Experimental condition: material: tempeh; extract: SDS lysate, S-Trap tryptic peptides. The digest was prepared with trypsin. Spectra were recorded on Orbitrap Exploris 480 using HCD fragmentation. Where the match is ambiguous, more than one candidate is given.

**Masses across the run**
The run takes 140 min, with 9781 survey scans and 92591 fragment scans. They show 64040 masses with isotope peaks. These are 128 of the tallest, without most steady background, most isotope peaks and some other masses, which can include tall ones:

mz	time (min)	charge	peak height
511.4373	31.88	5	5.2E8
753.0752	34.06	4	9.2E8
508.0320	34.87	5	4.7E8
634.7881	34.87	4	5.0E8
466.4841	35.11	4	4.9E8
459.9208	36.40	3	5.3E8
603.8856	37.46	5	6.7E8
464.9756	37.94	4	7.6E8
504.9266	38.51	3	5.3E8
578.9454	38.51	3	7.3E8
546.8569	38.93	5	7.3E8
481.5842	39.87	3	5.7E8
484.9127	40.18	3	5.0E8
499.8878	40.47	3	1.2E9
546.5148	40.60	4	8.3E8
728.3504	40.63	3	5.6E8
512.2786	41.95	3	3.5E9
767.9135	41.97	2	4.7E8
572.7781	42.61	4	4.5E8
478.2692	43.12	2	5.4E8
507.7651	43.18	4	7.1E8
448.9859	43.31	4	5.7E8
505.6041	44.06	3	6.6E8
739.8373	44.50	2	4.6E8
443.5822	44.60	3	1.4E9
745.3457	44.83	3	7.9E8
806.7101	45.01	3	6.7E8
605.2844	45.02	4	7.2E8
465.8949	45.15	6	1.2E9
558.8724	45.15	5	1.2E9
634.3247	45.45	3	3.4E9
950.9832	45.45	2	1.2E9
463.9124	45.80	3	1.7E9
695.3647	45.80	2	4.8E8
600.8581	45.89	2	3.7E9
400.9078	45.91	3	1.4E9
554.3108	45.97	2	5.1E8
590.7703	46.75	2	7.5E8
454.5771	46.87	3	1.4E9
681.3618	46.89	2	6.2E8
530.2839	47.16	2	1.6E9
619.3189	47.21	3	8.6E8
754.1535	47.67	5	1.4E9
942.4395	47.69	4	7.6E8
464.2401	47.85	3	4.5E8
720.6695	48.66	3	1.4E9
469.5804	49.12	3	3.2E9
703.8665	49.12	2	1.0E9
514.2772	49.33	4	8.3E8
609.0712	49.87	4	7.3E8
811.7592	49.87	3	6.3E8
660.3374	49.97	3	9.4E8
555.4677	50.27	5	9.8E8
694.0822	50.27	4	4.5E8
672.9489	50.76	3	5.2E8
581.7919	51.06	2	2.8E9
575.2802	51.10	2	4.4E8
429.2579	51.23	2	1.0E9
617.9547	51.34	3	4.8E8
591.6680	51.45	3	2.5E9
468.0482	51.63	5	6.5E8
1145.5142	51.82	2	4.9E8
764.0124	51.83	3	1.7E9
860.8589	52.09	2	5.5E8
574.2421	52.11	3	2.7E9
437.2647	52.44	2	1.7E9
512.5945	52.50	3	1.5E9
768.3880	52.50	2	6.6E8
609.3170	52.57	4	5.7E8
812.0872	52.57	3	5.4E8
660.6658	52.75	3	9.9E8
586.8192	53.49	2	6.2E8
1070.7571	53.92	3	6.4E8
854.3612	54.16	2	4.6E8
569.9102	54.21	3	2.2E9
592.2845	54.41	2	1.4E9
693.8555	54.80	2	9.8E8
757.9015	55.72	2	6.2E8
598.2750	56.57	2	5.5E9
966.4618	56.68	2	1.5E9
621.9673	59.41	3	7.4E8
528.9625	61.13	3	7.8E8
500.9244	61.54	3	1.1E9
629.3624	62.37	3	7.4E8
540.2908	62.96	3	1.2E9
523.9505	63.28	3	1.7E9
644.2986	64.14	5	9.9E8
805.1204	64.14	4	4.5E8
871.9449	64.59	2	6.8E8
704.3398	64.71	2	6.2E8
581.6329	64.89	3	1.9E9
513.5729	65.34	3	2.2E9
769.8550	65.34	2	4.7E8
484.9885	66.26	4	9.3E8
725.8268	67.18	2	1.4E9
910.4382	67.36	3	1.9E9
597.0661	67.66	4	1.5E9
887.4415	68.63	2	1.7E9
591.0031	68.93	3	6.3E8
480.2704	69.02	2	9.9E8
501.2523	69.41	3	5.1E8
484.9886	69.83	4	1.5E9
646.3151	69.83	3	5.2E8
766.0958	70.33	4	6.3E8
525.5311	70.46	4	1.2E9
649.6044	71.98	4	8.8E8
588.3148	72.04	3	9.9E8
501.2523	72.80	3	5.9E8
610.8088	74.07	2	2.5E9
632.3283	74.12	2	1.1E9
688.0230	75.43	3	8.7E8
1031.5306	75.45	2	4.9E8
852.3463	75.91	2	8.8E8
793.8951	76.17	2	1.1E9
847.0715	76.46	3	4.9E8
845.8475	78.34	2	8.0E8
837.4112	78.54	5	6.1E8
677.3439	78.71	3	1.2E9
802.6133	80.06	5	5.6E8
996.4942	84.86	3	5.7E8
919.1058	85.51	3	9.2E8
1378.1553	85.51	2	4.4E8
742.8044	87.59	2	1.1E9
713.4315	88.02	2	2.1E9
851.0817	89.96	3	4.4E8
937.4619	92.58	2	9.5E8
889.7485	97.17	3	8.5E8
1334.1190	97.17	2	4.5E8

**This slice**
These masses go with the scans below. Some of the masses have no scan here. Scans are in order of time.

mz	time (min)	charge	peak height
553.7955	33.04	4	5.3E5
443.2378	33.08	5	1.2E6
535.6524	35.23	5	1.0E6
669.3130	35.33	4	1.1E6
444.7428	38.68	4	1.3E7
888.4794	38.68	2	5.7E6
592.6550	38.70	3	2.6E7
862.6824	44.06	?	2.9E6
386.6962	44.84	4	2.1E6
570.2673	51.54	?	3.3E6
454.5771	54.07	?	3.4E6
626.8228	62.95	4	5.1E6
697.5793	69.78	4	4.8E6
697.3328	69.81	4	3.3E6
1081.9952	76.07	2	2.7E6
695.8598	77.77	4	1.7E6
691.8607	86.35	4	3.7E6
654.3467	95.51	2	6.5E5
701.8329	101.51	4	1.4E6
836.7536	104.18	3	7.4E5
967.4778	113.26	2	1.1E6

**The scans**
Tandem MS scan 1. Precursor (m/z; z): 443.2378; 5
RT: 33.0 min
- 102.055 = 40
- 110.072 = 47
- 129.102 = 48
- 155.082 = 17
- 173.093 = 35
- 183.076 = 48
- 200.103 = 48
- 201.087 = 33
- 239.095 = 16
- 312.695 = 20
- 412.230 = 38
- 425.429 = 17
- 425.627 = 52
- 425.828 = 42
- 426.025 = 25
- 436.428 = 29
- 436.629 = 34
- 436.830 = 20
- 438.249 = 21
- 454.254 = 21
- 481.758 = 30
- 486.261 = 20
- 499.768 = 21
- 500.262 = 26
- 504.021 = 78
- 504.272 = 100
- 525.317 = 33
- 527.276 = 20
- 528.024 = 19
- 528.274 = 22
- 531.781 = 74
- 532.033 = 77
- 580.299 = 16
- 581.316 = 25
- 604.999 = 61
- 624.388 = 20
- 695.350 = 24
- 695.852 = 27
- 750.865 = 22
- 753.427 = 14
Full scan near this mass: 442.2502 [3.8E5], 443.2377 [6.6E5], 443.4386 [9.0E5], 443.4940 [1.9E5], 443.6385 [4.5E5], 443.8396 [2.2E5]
Fragment annotation: 412.23 is y(3); 525.32 is y(4); 624.39 is y(5); 312.70 is y(5)(2+); 753.43 is y(6); 581.32 is y(16)(3+); 605.00 is y(17)(3+); 200.10 is b(2); 129.10 is y(1)-H2O; 454.25 is y(8)-H2O(2+); 580.30 is y(11)-NH3(2+); 183.08 is b(2)-NH3; 102.06 is imm(E); 110.07 is imm(H)
Likeliest peptide: AQAEASKRPPGHGATEVLHQK
Certainty: good

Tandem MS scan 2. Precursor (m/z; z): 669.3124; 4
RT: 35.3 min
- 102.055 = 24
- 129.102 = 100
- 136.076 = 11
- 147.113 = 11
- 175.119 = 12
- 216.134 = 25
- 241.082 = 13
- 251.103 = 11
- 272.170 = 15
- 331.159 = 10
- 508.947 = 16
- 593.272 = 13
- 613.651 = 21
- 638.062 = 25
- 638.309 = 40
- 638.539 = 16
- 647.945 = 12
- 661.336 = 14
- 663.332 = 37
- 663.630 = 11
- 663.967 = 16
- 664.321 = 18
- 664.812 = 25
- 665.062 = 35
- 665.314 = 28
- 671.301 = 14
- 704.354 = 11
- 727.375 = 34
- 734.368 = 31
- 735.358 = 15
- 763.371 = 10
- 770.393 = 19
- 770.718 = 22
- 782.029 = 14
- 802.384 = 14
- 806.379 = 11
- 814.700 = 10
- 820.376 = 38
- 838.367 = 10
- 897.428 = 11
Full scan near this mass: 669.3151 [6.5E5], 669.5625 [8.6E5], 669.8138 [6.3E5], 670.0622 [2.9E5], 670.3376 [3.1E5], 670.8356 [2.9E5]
Fragment annotation: 147.11 is y(1); 663.33 is y(6); 734.37 is y(7); 897.43 is y(8); 782.03 is y(22)(3+); 820.38 is y(23)(3+); 216.13 is b(2); 331.16 is b(3); 593.27 is b(17)(3+); 671.30 is b(19)(3+); 129.10 is y(1)-H2O; 664.81 is p-H2O(4+); 665.06 is p-NH3(4+); 102.06 is imm(E); 136.08 is imm(Y); 665.31 is p-NH3(4+) M+1
Likeliest peptide: SKDYAGDASHKSKEASDYASETAQK
Certainty: good

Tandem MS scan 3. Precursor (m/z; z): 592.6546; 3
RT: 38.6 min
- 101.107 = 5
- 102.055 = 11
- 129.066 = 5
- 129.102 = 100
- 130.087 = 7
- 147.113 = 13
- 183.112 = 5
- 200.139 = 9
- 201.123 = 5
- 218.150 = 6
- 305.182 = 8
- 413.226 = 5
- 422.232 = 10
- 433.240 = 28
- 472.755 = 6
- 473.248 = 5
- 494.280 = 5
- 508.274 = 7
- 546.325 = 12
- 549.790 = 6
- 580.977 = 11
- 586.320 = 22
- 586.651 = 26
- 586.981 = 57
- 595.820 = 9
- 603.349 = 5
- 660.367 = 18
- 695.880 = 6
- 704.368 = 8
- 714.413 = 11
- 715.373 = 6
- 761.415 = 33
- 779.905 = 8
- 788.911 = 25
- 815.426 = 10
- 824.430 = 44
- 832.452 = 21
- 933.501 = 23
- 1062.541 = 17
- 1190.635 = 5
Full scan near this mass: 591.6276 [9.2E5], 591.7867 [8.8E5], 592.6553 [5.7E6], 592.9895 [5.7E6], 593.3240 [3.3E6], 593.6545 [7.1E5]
Fragment annotation: 147.11 is y(1); 218.15 is y(2); 305.18 is y(3); 433.24 is y(5); 546.33 is y(6); 660.37 is y(7); 761.42 is y(8); 832.45 is y(9); 933.50 is y(10); 1062.54 is y(11); 1190.64 is y(12); 595.82 is y(12)(2+); 695.88 is y(14)(2+); 788.91 is y(16)(2+); 824.43 is y(17)(2+); 200.14 is b(2); 586.32 is b(6); 714.41 is b(7); 422.23 is b(8)(2+); 472.76 is b(9)(2+); 508.27 is b(10)(2+); 779.91 is b(16)(2+); 815.43 is b(17)(2+); 129.10 is y(1)-H2O; 130.09 is y(1)-NH3; 201.12 is y(2)-NH3; 183.11 is b(2)-NH3; 413.23 is b(8)-H2O(2+); 549.79 is b(11)-H2O(2+); 101.11 is a(1); 586.65 is p-H2O(3+); 586.98 is p-NH3(3+); 129.07 is internal AG; 102.06 is imm(E)
Likeliest peptide: KAGESIKETATNIGASAK
Certainty: firm

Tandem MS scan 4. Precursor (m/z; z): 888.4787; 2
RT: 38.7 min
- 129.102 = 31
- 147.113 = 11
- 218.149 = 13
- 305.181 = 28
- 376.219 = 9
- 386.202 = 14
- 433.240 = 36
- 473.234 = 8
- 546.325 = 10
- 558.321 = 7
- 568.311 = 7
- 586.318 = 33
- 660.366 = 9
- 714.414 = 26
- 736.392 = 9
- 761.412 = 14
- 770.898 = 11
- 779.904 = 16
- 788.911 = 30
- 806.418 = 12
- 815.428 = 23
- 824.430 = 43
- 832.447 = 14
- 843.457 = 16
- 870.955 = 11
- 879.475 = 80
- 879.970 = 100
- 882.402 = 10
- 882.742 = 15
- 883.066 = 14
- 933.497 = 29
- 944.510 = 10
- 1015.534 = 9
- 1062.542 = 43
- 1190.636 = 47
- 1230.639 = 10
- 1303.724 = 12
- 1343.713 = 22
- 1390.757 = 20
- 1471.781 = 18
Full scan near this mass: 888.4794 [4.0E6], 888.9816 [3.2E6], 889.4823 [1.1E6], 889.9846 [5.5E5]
The same neutral mass as scan 3, at another charge and at about the same time. Recurring here: scan 3's y(7), y(8), y(9), y(10), y(11), y(12), y(16)(2+) and y(17)(2+).
Fragment annotation: 147.11 is y(1); 218.15 is y(2); 305.18 is y(3); 376.22 is y(4); 433.24 is y(5); 546.33 is y(6); 660.37 is y(7); 761.41 is y(8); 832.45 is y(9); 933.50 is y(10); 1062.54 is y(11); 1190.64 is y(12); 1303.72 is y(13); 1390.76 is y(14); 788.91 is y(16)(2+); 824.43 is y(17)(2+); 386.20 is b(4); 473.23 is b(5); 586.32 is b(6); 714.41 is b(7); 843.46 is b(8); 944.51 is b(9); 1015.53 is b(10); 1230.64 is b(12); 1343.71 is b(13); 1471.78 is b(15); 736.39 is b(15)(2+); 779.90 is b(16)(2+); 815.43 is b(17)(2+); 129.10 is y(1)-H2O; 568.31 is b(6)-H2O; 770.90 is b(16)-H2O(2+); 806.42 is b(17)-H2O(2+); 558.32 is a(6); 879.48 is p-H2O(2+); 879.97 is p-NH3(2+)
Likeliest peptide: KAGESIKETATNIGASAK
Certainty: firm

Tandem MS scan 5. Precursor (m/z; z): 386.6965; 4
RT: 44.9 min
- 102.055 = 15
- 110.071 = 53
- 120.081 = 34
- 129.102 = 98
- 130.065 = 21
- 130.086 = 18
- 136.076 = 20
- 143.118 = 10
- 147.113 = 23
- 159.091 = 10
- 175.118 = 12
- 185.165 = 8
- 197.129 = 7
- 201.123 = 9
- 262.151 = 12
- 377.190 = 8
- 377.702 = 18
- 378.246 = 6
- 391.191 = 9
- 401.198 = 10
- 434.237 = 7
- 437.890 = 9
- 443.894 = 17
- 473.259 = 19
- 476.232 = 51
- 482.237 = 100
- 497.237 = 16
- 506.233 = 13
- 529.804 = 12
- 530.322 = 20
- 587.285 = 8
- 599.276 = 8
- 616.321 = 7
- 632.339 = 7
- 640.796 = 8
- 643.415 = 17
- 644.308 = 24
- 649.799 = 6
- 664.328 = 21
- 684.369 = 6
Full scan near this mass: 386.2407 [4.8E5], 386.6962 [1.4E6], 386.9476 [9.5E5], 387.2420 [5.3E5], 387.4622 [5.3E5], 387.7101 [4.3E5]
Fragment annotation: 147.11 is y(1); 434.24 is y(3); 664.33 is y(5); 401.20 is y(6)(2+); 587.29 is y(10)(2+); 443.89 is y(11)(3+); 482.24 is y(12)(3+); 129.10 is y(1)-H2O; 130.09 is y(1)-NH3; 102.06 is imm(E); 110.07 is imm(H); 120.08 is imm(F); 159.09 is imm(W)
Likeliest peptide: VDRPGAFHTEWTK
Certainty: firm

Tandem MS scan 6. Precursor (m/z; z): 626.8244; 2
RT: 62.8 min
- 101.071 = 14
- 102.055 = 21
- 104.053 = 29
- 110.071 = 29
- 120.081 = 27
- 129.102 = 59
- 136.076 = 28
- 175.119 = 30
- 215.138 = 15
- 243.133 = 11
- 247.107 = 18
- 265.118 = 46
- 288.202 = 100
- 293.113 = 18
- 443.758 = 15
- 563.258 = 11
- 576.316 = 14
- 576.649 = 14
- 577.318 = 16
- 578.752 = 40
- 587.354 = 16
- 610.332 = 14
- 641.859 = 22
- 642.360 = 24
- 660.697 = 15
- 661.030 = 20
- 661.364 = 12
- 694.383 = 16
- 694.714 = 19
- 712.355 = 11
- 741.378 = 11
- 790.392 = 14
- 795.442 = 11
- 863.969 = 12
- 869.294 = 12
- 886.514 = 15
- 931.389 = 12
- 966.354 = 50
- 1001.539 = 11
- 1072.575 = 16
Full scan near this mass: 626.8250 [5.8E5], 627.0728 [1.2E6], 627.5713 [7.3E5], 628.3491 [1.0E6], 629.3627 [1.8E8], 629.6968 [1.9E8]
Fragment annotation: none made
Likeliest peptide: no peptide assigned

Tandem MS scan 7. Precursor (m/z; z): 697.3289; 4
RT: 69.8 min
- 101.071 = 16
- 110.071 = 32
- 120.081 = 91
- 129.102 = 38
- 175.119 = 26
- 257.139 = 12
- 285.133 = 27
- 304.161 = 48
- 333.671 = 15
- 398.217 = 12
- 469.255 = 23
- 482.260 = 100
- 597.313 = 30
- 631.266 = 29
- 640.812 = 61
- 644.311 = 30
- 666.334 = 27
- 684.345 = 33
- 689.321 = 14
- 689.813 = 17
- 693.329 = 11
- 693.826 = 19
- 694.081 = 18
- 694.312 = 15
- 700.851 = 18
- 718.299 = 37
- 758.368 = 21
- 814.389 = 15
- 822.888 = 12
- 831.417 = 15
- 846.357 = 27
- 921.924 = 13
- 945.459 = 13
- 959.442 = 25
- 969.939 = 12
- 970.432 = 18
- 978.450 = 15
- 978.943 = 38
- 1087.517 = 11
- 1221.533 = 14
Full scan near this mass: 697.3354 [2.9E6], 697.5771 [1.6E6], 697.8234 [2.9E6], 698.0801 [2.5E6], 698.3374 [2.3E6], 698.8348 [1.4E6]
Fragment annotation: 175.12 is y(1); 304.16 is y(2); 631.27 is y(5); 718.30 is y(6); 846.36 is y(7); 959.44 is y(8); 644.31 is y(11)(2+); 700.85 is y(12)(2+); 758.37 is y(13)(2+); 822.89 is y(14)(2+); 978.45 is y(17)(2+); 285.13 is b(2); 398.22 is b(3); 469.26 is b(4); 597.31 is b(5); 684.35 is b(6); 831.42 is b(7); 945.46 is b(8); 969.94 is y(17)-NH3(2+); 666.33 is b(6)-H2O; 333.67 is b(6)-H2O(2+); 814.39 is b(7)-NH3; 257.14 is a(2); 101.07 is imm(Q); 110.07 is imm(H); 120.08 is imm(F); 970.43 is y(17)-NH3(2+) M+1
Likeliest peptide: HFLAQSFNT[-18.0106]NEDIAEKLQSPDDER
Certainty: good
Close rivals: HFLAQSFNTNE[-18.0106]DIAEKLQSPDDER [speculative]
The peaks do not settle the modification site.

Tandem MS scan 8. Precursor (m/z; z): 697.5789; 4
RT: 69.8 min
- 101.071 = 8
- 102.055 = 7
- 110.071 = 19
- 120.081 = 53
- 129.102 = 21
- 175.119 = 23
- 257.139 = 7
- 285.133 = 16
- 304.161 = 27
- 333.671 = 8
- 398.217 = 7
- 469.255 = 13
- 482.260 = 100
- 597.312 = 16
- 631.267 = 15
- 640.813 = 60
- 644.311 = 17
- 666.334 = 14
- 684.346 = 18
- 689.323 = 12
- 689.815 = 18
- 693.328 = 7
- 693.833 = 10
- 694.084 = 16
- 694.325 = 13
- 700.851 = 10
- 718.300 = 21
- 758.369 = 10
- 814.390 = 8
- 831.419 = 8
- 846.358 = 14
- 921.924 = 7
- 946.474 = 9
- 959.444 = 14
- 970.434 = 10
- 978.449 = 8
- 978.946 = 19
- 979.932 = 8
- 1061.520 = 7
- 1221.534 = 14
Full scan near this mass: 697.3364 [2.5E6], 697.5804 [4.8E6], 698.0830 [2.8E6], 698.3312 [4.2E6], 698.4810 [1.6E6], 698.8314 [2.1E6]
Relative to scan 7, the neutral mass is about 1.00 Da heavier. The peaks in common include scan 7's y(2), y(5), y(6), y(7), y(8), y(11)(2+), y(12)(2+) and y(13)(2+). Moved by the same mass, divided by the ion's charge: that scan's y(17)(2+) to 978.95.
Fragment annotation: 175.12 is y(1); 304.16 is y(2); 631.27 is y(5); 718.30 is y(6); 846.36 is y(7); 959.44 is y(8); 644.31 is y(11)(2+); 700.85 is y(12)(2+); 758.37 is y(13)(2+); 921.92 is y(16)(2+); 978.95 is y(17)(2+); 285.13 is b(2); 398.22 is b(3); 469.26 is b(4); 597.31 is b(5); 684.35 is b(6); 831.42 is b(7); 970.43 is y(17)-NH3(2+); 666.33 is b(6)-H2O; 333.67 is b(6)-H2O(2+); 814.39 is b(7)-NH3; 257.14 is a(2); 693.33 is p-NH3(4+); 101.07 is imm(Q); 102.06 is imm(E); 110.07 is imm(H); 120.08 is imm(F)
Likeliest peptide: HFLAQSFNTN[-17.0265]EDIAEKLQSPDDER
Certainty: fair
Close rivals: HFLAQSFN[-17.0265]TNEDIAEKLQSPDDER [speculative]
The peaks do not settle the modification site.

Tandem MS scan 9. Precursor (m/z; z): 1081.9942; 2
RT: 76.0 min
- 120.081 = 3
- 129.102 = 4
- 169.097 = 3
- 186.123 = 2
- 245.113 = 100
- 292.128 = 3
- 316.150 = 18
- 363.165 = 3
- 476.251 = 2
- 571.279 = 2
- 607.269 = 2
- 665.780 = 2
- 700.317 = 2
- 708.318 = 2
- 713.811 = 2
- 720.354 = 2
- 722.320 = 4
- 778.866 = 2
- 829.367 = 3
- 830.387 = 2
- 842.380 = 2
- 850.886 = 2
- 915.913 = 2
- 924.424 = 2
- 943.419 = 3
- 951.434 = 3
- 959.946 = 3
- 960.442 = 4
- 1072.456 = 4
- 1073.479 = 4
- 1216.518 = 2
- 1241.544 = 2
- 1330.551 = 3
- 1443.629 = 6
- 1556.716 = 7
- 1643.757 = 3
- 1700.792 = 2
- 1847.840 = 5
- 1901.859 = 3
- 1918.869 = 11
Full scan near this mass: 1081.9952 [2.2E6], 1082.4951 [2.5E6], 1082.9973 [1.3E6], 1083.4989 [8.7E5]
Fragment annotation: 245.11 is y(2); 316.15 is y(3); 607.27 is y(6); 720.35 is y(7); 186.12 is b(2); 571.28 is b(5); 700.32 is b(6); 829.37 is b(7); 943.42 is b(8); 1072.46 is b(9); 1216.52 is b(11); 1330.55 is b(12); 665.78 is b(12)(2+); 1443.63 is b(13); 722.32 is b(13)(2+); 1556.72 is b(14); 778.87 is b(14)(2+); 1643.76 is b(15); 1700.79 is b(16); 850.89 is b(16)(2+); 1847.84 is b(17); 924.42 is b(17)(2+); 1918.87 is b(18); 959.95 is b(18)(2+); 169.10 is b(2)-NH3; 713.81 is b(13)-NH3(2+); 842.38 is b(16)-NH3(2+); 915.91 is b(17)-NH3(2+); 1901.86 is b(18)-NH3; 951.43 is b(18)-NH3(2+); 1073.48 is p-NH3(2+); 292.13 is internal SGF; 363.17 is internal SGFA; 120.08 is imm(F); 960.44 is b(18)(2+) M+1
Likeliest peptide: GKQQEEENEGSNILSGFAPE
Certainty: firm

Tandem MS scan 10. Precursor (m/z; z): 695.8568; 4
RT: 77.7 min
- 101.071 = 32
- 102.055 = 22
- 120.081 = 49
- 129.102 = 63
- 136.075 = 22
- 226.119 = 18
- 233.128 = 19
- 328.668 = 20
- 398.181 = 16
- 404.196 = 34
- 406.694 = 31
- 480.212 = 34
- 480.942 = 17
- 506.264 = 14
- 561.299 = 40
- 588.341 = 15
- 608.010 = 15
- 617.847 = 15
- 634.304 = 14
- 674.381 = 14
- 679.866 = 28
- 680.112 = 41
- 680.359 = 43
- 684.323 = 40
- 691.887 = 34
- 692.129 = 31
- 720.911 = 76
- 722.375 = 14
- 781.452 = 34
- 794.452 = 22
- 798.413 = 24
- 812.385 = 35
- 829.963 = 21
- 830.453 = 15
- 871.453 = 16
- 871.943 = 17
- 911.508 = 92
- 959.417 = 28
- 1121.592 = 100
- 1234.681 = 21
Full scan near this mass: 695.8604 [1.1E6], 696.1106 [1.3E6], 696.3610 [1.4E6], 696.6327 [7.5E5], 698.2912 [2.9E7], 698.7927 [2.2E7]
Fragment annotation: 722.38 is y(6); 1121.59 is y(10); 561.30 is y(10)(2+); 1234.68 is y(11); 617.85 is y(11)(2+); 674.38 is y(12)(2+); 781.45 is y(14)(2+); 911.51 is y(16)(2+); 608.01 is y(16)(3+); 684.32 is b(6); 812.39 is b(7); 406.69 is b(7)(2+); 959.42 is b(8); 480.21 is b(8)(2+); 398.18 is b(7)-NH3(2+); 588.34 is internal PYTLL; 101.07 is imm(Q); 102.06 is imm(E); 120.08 is imm(F); 136.08 is imm(Y)
Likeliest peptide: NRC[+57.0215]GPVQM[+15.9949]PYTLLLPSSKEGLTFR
Certainty: good

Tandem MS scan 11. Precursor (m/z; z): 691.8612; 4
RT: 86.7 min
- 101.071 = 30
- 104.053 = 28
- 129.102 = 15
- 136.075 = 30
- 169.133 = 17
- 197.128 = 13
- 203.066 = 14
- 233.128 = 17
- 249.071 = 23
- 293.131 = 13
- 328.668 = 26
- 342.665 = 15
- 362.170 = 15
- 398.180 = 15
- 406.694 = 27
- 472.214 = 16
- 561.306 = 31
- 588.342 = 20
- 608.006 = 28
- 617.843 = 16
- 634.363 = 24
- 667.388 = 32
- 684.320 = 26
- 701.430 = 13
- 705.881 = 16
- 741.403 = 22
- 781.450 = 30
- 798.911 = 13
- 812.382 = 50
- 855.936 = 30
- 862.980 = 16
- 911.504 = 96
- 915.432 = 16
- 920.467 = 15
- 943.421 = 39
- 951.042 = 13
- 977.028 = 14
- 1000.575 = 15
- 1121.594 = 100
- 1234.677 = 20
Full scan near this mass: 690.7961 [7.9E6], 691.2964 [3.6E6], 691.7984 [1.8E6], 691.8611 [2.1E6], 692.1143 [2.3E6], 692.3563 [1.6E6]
Compared with scan 10, this peptide measures about 15.98 Da lighter. Shared peaks include that scan's b(7)(2+), y(10), y(10)(2+), y(11), y(11)(2+), y(14)(2+), y(16)(2+) and y(16)(3+). Shifted by that mass, divided by the ion's charge: that scan's b(8) to 943.42, b(8)(2+) to 472.21.
Fragment annotation: 1121.59 is y(10); 561.31 is y(10)(2+); 1234.68 is y(11); 617.84 is y(11)(2+); 781.45 is y(14)(2+); 862.98 is y(15)(2+); 911.50 is y(16)(2+); 608.01 is y(16)(3+); 977.03 is y(17)(2+); 293.13 is b(5)(2+); 684.32 is b(6); 342.67 is b(6)(2+); 812.38 is b(7); 406.69 is b(7)(2+); 943.42 is b(8); 472.21 is b(8)(2+); 398.18 is b(7)-NH3(2+); 915.43 is a(8); 169.13 is internal PV-CO; 197.13 is internal PV; 362.17 is internal PYT; 588.34 is internal PYTLL; 101.07 is imm(Q); 104.05 is imm(M); 136.08 is imm(Y)
Likeliest peptide: NRC[+57.0215]GPVQMPYTLLLPSSKEGLTFR
Certainty: good

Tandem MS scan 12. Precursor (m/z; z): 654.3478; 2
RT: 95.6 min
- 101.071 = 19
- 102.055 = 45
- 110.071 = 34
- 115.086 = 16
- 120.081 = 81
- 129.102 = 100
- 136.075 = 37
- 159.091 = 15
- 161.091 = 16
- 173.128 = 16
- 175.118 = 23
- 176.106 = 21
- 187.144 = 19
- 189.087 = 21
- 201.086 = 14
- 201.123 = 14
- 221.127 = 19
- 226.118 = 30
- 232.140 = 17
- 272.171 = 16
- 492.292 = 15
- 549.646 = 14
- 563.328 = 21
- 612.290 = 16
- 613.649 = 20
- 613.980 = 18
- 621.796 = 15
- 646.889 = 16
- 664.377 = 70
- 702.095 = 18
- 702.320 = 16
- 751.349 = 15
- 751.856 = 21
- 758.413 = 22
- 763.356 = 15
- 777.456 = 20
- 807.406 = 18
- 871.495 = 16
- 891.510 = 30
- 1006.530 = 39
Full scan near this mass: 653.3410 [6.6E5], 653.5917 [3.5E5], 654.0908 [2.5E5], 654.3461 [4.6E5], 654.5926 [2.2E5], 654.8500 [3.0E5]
Fragment annotation: 175.12 is y(1); 232.14 is y(2); 492.29 is y(4); 563.33 is y(5); 664.38 is y(6); 777.46 is y(7); 891.51 is y(8); 1006.53 is y(9); 189.09 is b(2); 161.09 is a(2); 120.08 is imm(F)
Likeliest peptide: STLDNLTAFLGR
Certainty: firm

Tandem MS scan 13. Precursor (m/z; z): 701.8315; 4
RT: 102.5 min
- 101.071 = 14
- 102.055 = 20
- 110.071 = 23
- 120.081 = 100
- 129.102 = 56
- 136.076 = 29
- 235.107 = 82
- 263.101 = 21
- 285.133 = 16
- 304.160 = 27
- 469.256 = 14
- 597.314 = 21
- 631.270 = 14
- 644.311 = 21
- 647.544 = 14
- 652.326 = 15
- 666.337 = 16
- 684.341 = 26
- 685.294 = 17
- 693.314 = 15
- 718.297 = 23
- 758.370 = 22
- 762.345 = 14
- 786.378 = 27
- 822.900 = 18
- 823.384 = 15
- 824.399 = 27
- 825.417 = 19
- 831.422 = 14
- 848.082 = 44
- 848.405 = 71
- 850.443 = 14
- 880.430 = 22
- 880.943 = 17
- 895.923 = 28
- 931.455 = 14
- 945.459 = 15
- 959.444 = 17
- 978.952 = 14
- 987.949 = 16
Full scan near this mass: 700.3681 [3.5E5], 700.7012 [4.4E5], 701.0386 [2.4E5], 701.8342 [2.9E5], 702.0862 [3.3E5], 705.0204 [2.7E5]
Relative to scan 7, this peptide measures about 18.01 Da heavier. Shared peaks include scan 7's b(8), y(2), y(5), y(6), y(8), y(11)(2+), y(13)(2+) and y(14)(2+).
Fragment annotation: 304.16 is y(2); 631.27 is y(5); 718.30 is y(6); 959.44 is y(8); 644.31 is y(11)(2+); 758.37 is y(13)(2+); 822.90 is y(14)(2+); 285.13 is b(2); 469.26 is b(4); 597.31 is b(5); 684.34 is b(6); 831.42 is b(7); 945.46 is b(8); 978.95 is y(17)-NH3(2+); 666.34 is b(6)-H2O; 101.07 is imm(Q); 102.06 is imm(E); 110.07 is imm(H); 120.08 is imm(F)
Likeliest peptide: HFLAQSFNTNEDIAEKLQSPDDER
Certainty: firm

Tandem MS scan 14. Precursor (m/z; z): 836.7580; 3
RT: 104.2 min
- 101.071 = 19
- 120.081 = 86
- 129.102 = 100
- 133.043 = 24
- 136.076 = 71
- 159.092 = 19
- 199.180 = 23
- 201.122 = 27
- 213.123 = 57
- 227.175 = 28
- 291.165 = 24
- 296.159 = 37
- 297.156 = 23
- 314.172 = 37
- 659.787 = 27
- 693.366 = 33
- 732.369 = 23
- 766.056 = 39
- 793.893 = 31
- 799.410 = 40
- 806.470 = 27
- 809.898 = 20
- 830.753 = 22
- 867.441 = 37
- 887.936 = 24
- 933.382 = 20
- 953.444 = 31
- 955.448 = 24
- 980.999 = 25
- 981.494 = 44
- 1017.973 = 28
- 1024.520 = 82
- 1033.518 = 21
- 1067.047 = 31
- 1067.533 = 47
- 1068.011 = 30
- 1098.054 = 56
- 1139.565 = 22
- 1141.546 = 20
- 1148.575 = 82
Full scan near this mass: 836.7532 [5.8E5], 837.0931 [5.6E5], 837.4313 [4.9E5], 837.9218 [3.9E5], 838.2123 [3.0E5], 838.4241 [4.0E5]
Fragment annotation: 291.17 is y(3); 981.49 is y(9); 867.44 is y(16)(2+); 981.00 is y(18)(2+); 1024.52 is y(19)(2+); 1098.05 is y(20)(2+); 732.37 is y(20)(3+); 1148.58 is y(21)(2+); 766.06 is y(21)(3+); 213.12 is b(2); 314.17 is b(3); 129.10 is y(1)-H2O; 1139.57 is y(21)-H2O(2+); 296.16 is b(3)-H2O; 830.75 is p-H2O(3+); 201.12 is internal VT; 120.08 is imm(F)
Likeliest peptide: [+42.0106]-AVTFSNLHTESGLKSLDDFLSGK
Certainty: good

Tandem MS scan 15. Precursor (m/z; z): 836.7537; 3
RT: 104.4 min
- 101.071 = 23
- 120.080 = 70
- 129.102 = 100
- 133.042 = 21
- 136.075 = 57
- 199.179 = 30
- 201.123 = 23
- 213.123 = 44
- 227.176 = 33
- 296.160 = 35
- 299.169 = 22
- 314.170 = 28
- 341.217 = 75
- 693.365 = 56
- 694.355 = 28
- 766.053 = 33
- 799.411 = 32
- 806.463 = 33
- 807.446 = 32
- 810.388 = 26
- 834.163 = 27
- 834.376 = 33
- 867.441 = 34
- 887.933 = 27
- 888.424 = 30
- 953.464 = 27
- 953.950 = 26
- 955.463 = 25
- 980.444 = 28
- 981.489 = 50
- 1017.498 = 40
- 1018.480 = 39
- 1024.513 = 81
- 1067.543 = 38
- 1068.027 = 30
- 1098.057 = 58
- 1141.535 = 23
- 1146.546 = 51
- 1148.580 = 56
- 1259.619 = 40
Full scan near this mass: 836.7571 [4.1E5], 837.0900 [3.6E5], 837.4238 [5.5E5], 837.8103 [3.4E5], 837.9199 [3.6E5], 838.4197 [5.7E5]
Same precursor as scan 14 and at about the same time. The peaks in common include that scan's b(2), b(3), y(9), y(16)(2+), y(19)(2+), y(20)(2+), y(21)(2+) and y(21)(3+).
Fragment annotation: 981.49 is y(9); 867.44 is y(16)(2+); 1024.51 is y(19)(2+); 1098.06 is y(20)(2+); 1148.58 is y(21)(2+); 766.05 is y(21)(3+); 213.12 is b(2); 314.17 is b(3); 129.10 is y(1)-H2O; 296.16 is b(3)-H2O; 799.41 is b(15)-NH3(2+); 120.08 is imm(F)
Likeliest peptide: [+42.0106]-AVTFSNLHTESGLKSLDDFLSGK
Certainty: tentative

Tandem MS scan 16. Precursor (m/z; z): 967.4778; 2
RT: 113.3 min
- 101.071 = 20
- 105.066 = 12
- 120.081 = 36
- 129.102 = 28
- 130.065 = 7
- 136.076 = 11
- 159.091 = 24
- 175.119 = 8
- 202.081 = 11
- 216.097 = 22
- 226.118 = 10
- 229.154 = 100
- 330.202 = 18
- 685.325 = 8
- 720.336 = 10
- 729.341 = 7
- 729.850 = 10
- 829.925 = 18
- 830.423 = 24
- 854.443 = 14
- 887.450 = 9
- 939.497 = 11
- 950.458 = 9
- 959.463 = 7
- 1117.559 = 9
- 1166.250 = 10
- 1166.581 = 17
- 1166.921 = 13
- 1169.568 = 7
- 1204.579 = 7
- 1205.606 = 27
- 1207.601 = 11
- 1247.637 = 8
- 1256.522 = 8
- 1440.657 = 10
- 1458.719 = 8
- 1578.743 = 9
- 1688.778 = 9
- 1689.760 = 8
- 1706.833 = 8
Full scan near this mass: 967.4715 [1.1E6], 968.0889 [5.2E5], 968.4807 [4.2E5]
Fragment annotation: 229.15 is y(2); 330.20 is y(3); 829.93 is y(14)(2+); 729.34 is b(12)(2+); 1256.52 is b(10)-NH3; 685.33 is b(11)-NH3(2+); 1440.66 is b(12)-NH3; 720.34 is b(12)-H2O(2+); 1688.78 is b(14)-NH3; 101.07 is a(1); 120.08 is imm(F); 830.42 is y(14)(2+) M+1
Likeliest peptide: QFQNQDIFHDLAFTPL
Certainty: fair

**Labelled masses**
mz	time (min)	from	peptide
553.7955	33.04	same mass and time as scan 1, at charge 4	AQAEASKRPPGHGATEVLHQK
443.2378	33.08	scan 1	AQAEASKRPPGHGATEVLHQK
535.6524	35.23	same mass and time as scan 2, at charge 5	SKDYAGDASHKSKEASDYASETAQK
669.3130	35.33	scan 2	SKDYAGDASHKSKEASDYASETAQK
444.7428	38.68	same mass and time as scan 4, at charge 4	KAGESIKETATNIGASAK
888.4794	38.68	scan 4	KAGESIKETATNIGASAK
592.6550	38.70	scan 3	KAGESIKETATNIGASAK
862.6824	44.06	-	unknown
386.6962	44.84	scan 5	VDRPGAFHTEWTK
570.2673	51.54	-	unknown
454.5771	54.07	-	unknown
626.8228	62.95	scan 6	unknown
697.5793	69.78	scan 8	HFLAQSFNTN[-17.0265]EDIAEKLQSPDDER (uncertain)
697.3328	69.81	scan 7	HFLAQSFNT[-18.0106]NEDIAEKLQSPDDER (site uncertain)
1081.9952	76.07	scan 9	GKQQEEENEGSNILSGFAPE
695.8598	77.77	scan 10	NRC[+57.0215]GPVQM[+15.9949]PYTLLLPSSKEGLTFR
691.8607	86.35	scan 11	NRC[+57.0215]GPVQMPYTLLLPSSKEGLTFR
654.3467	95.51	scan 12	STLDNLTAFLGR
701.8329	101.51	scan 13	HFLAQSFNTNEDIAEKLQSPDDER
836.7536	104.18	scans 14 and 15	[+42.0106]-AVTFSNLHTESGLKSLDDFLSGK
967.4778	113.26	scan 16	QFQNQDIFHDLAFTPL (uncertain)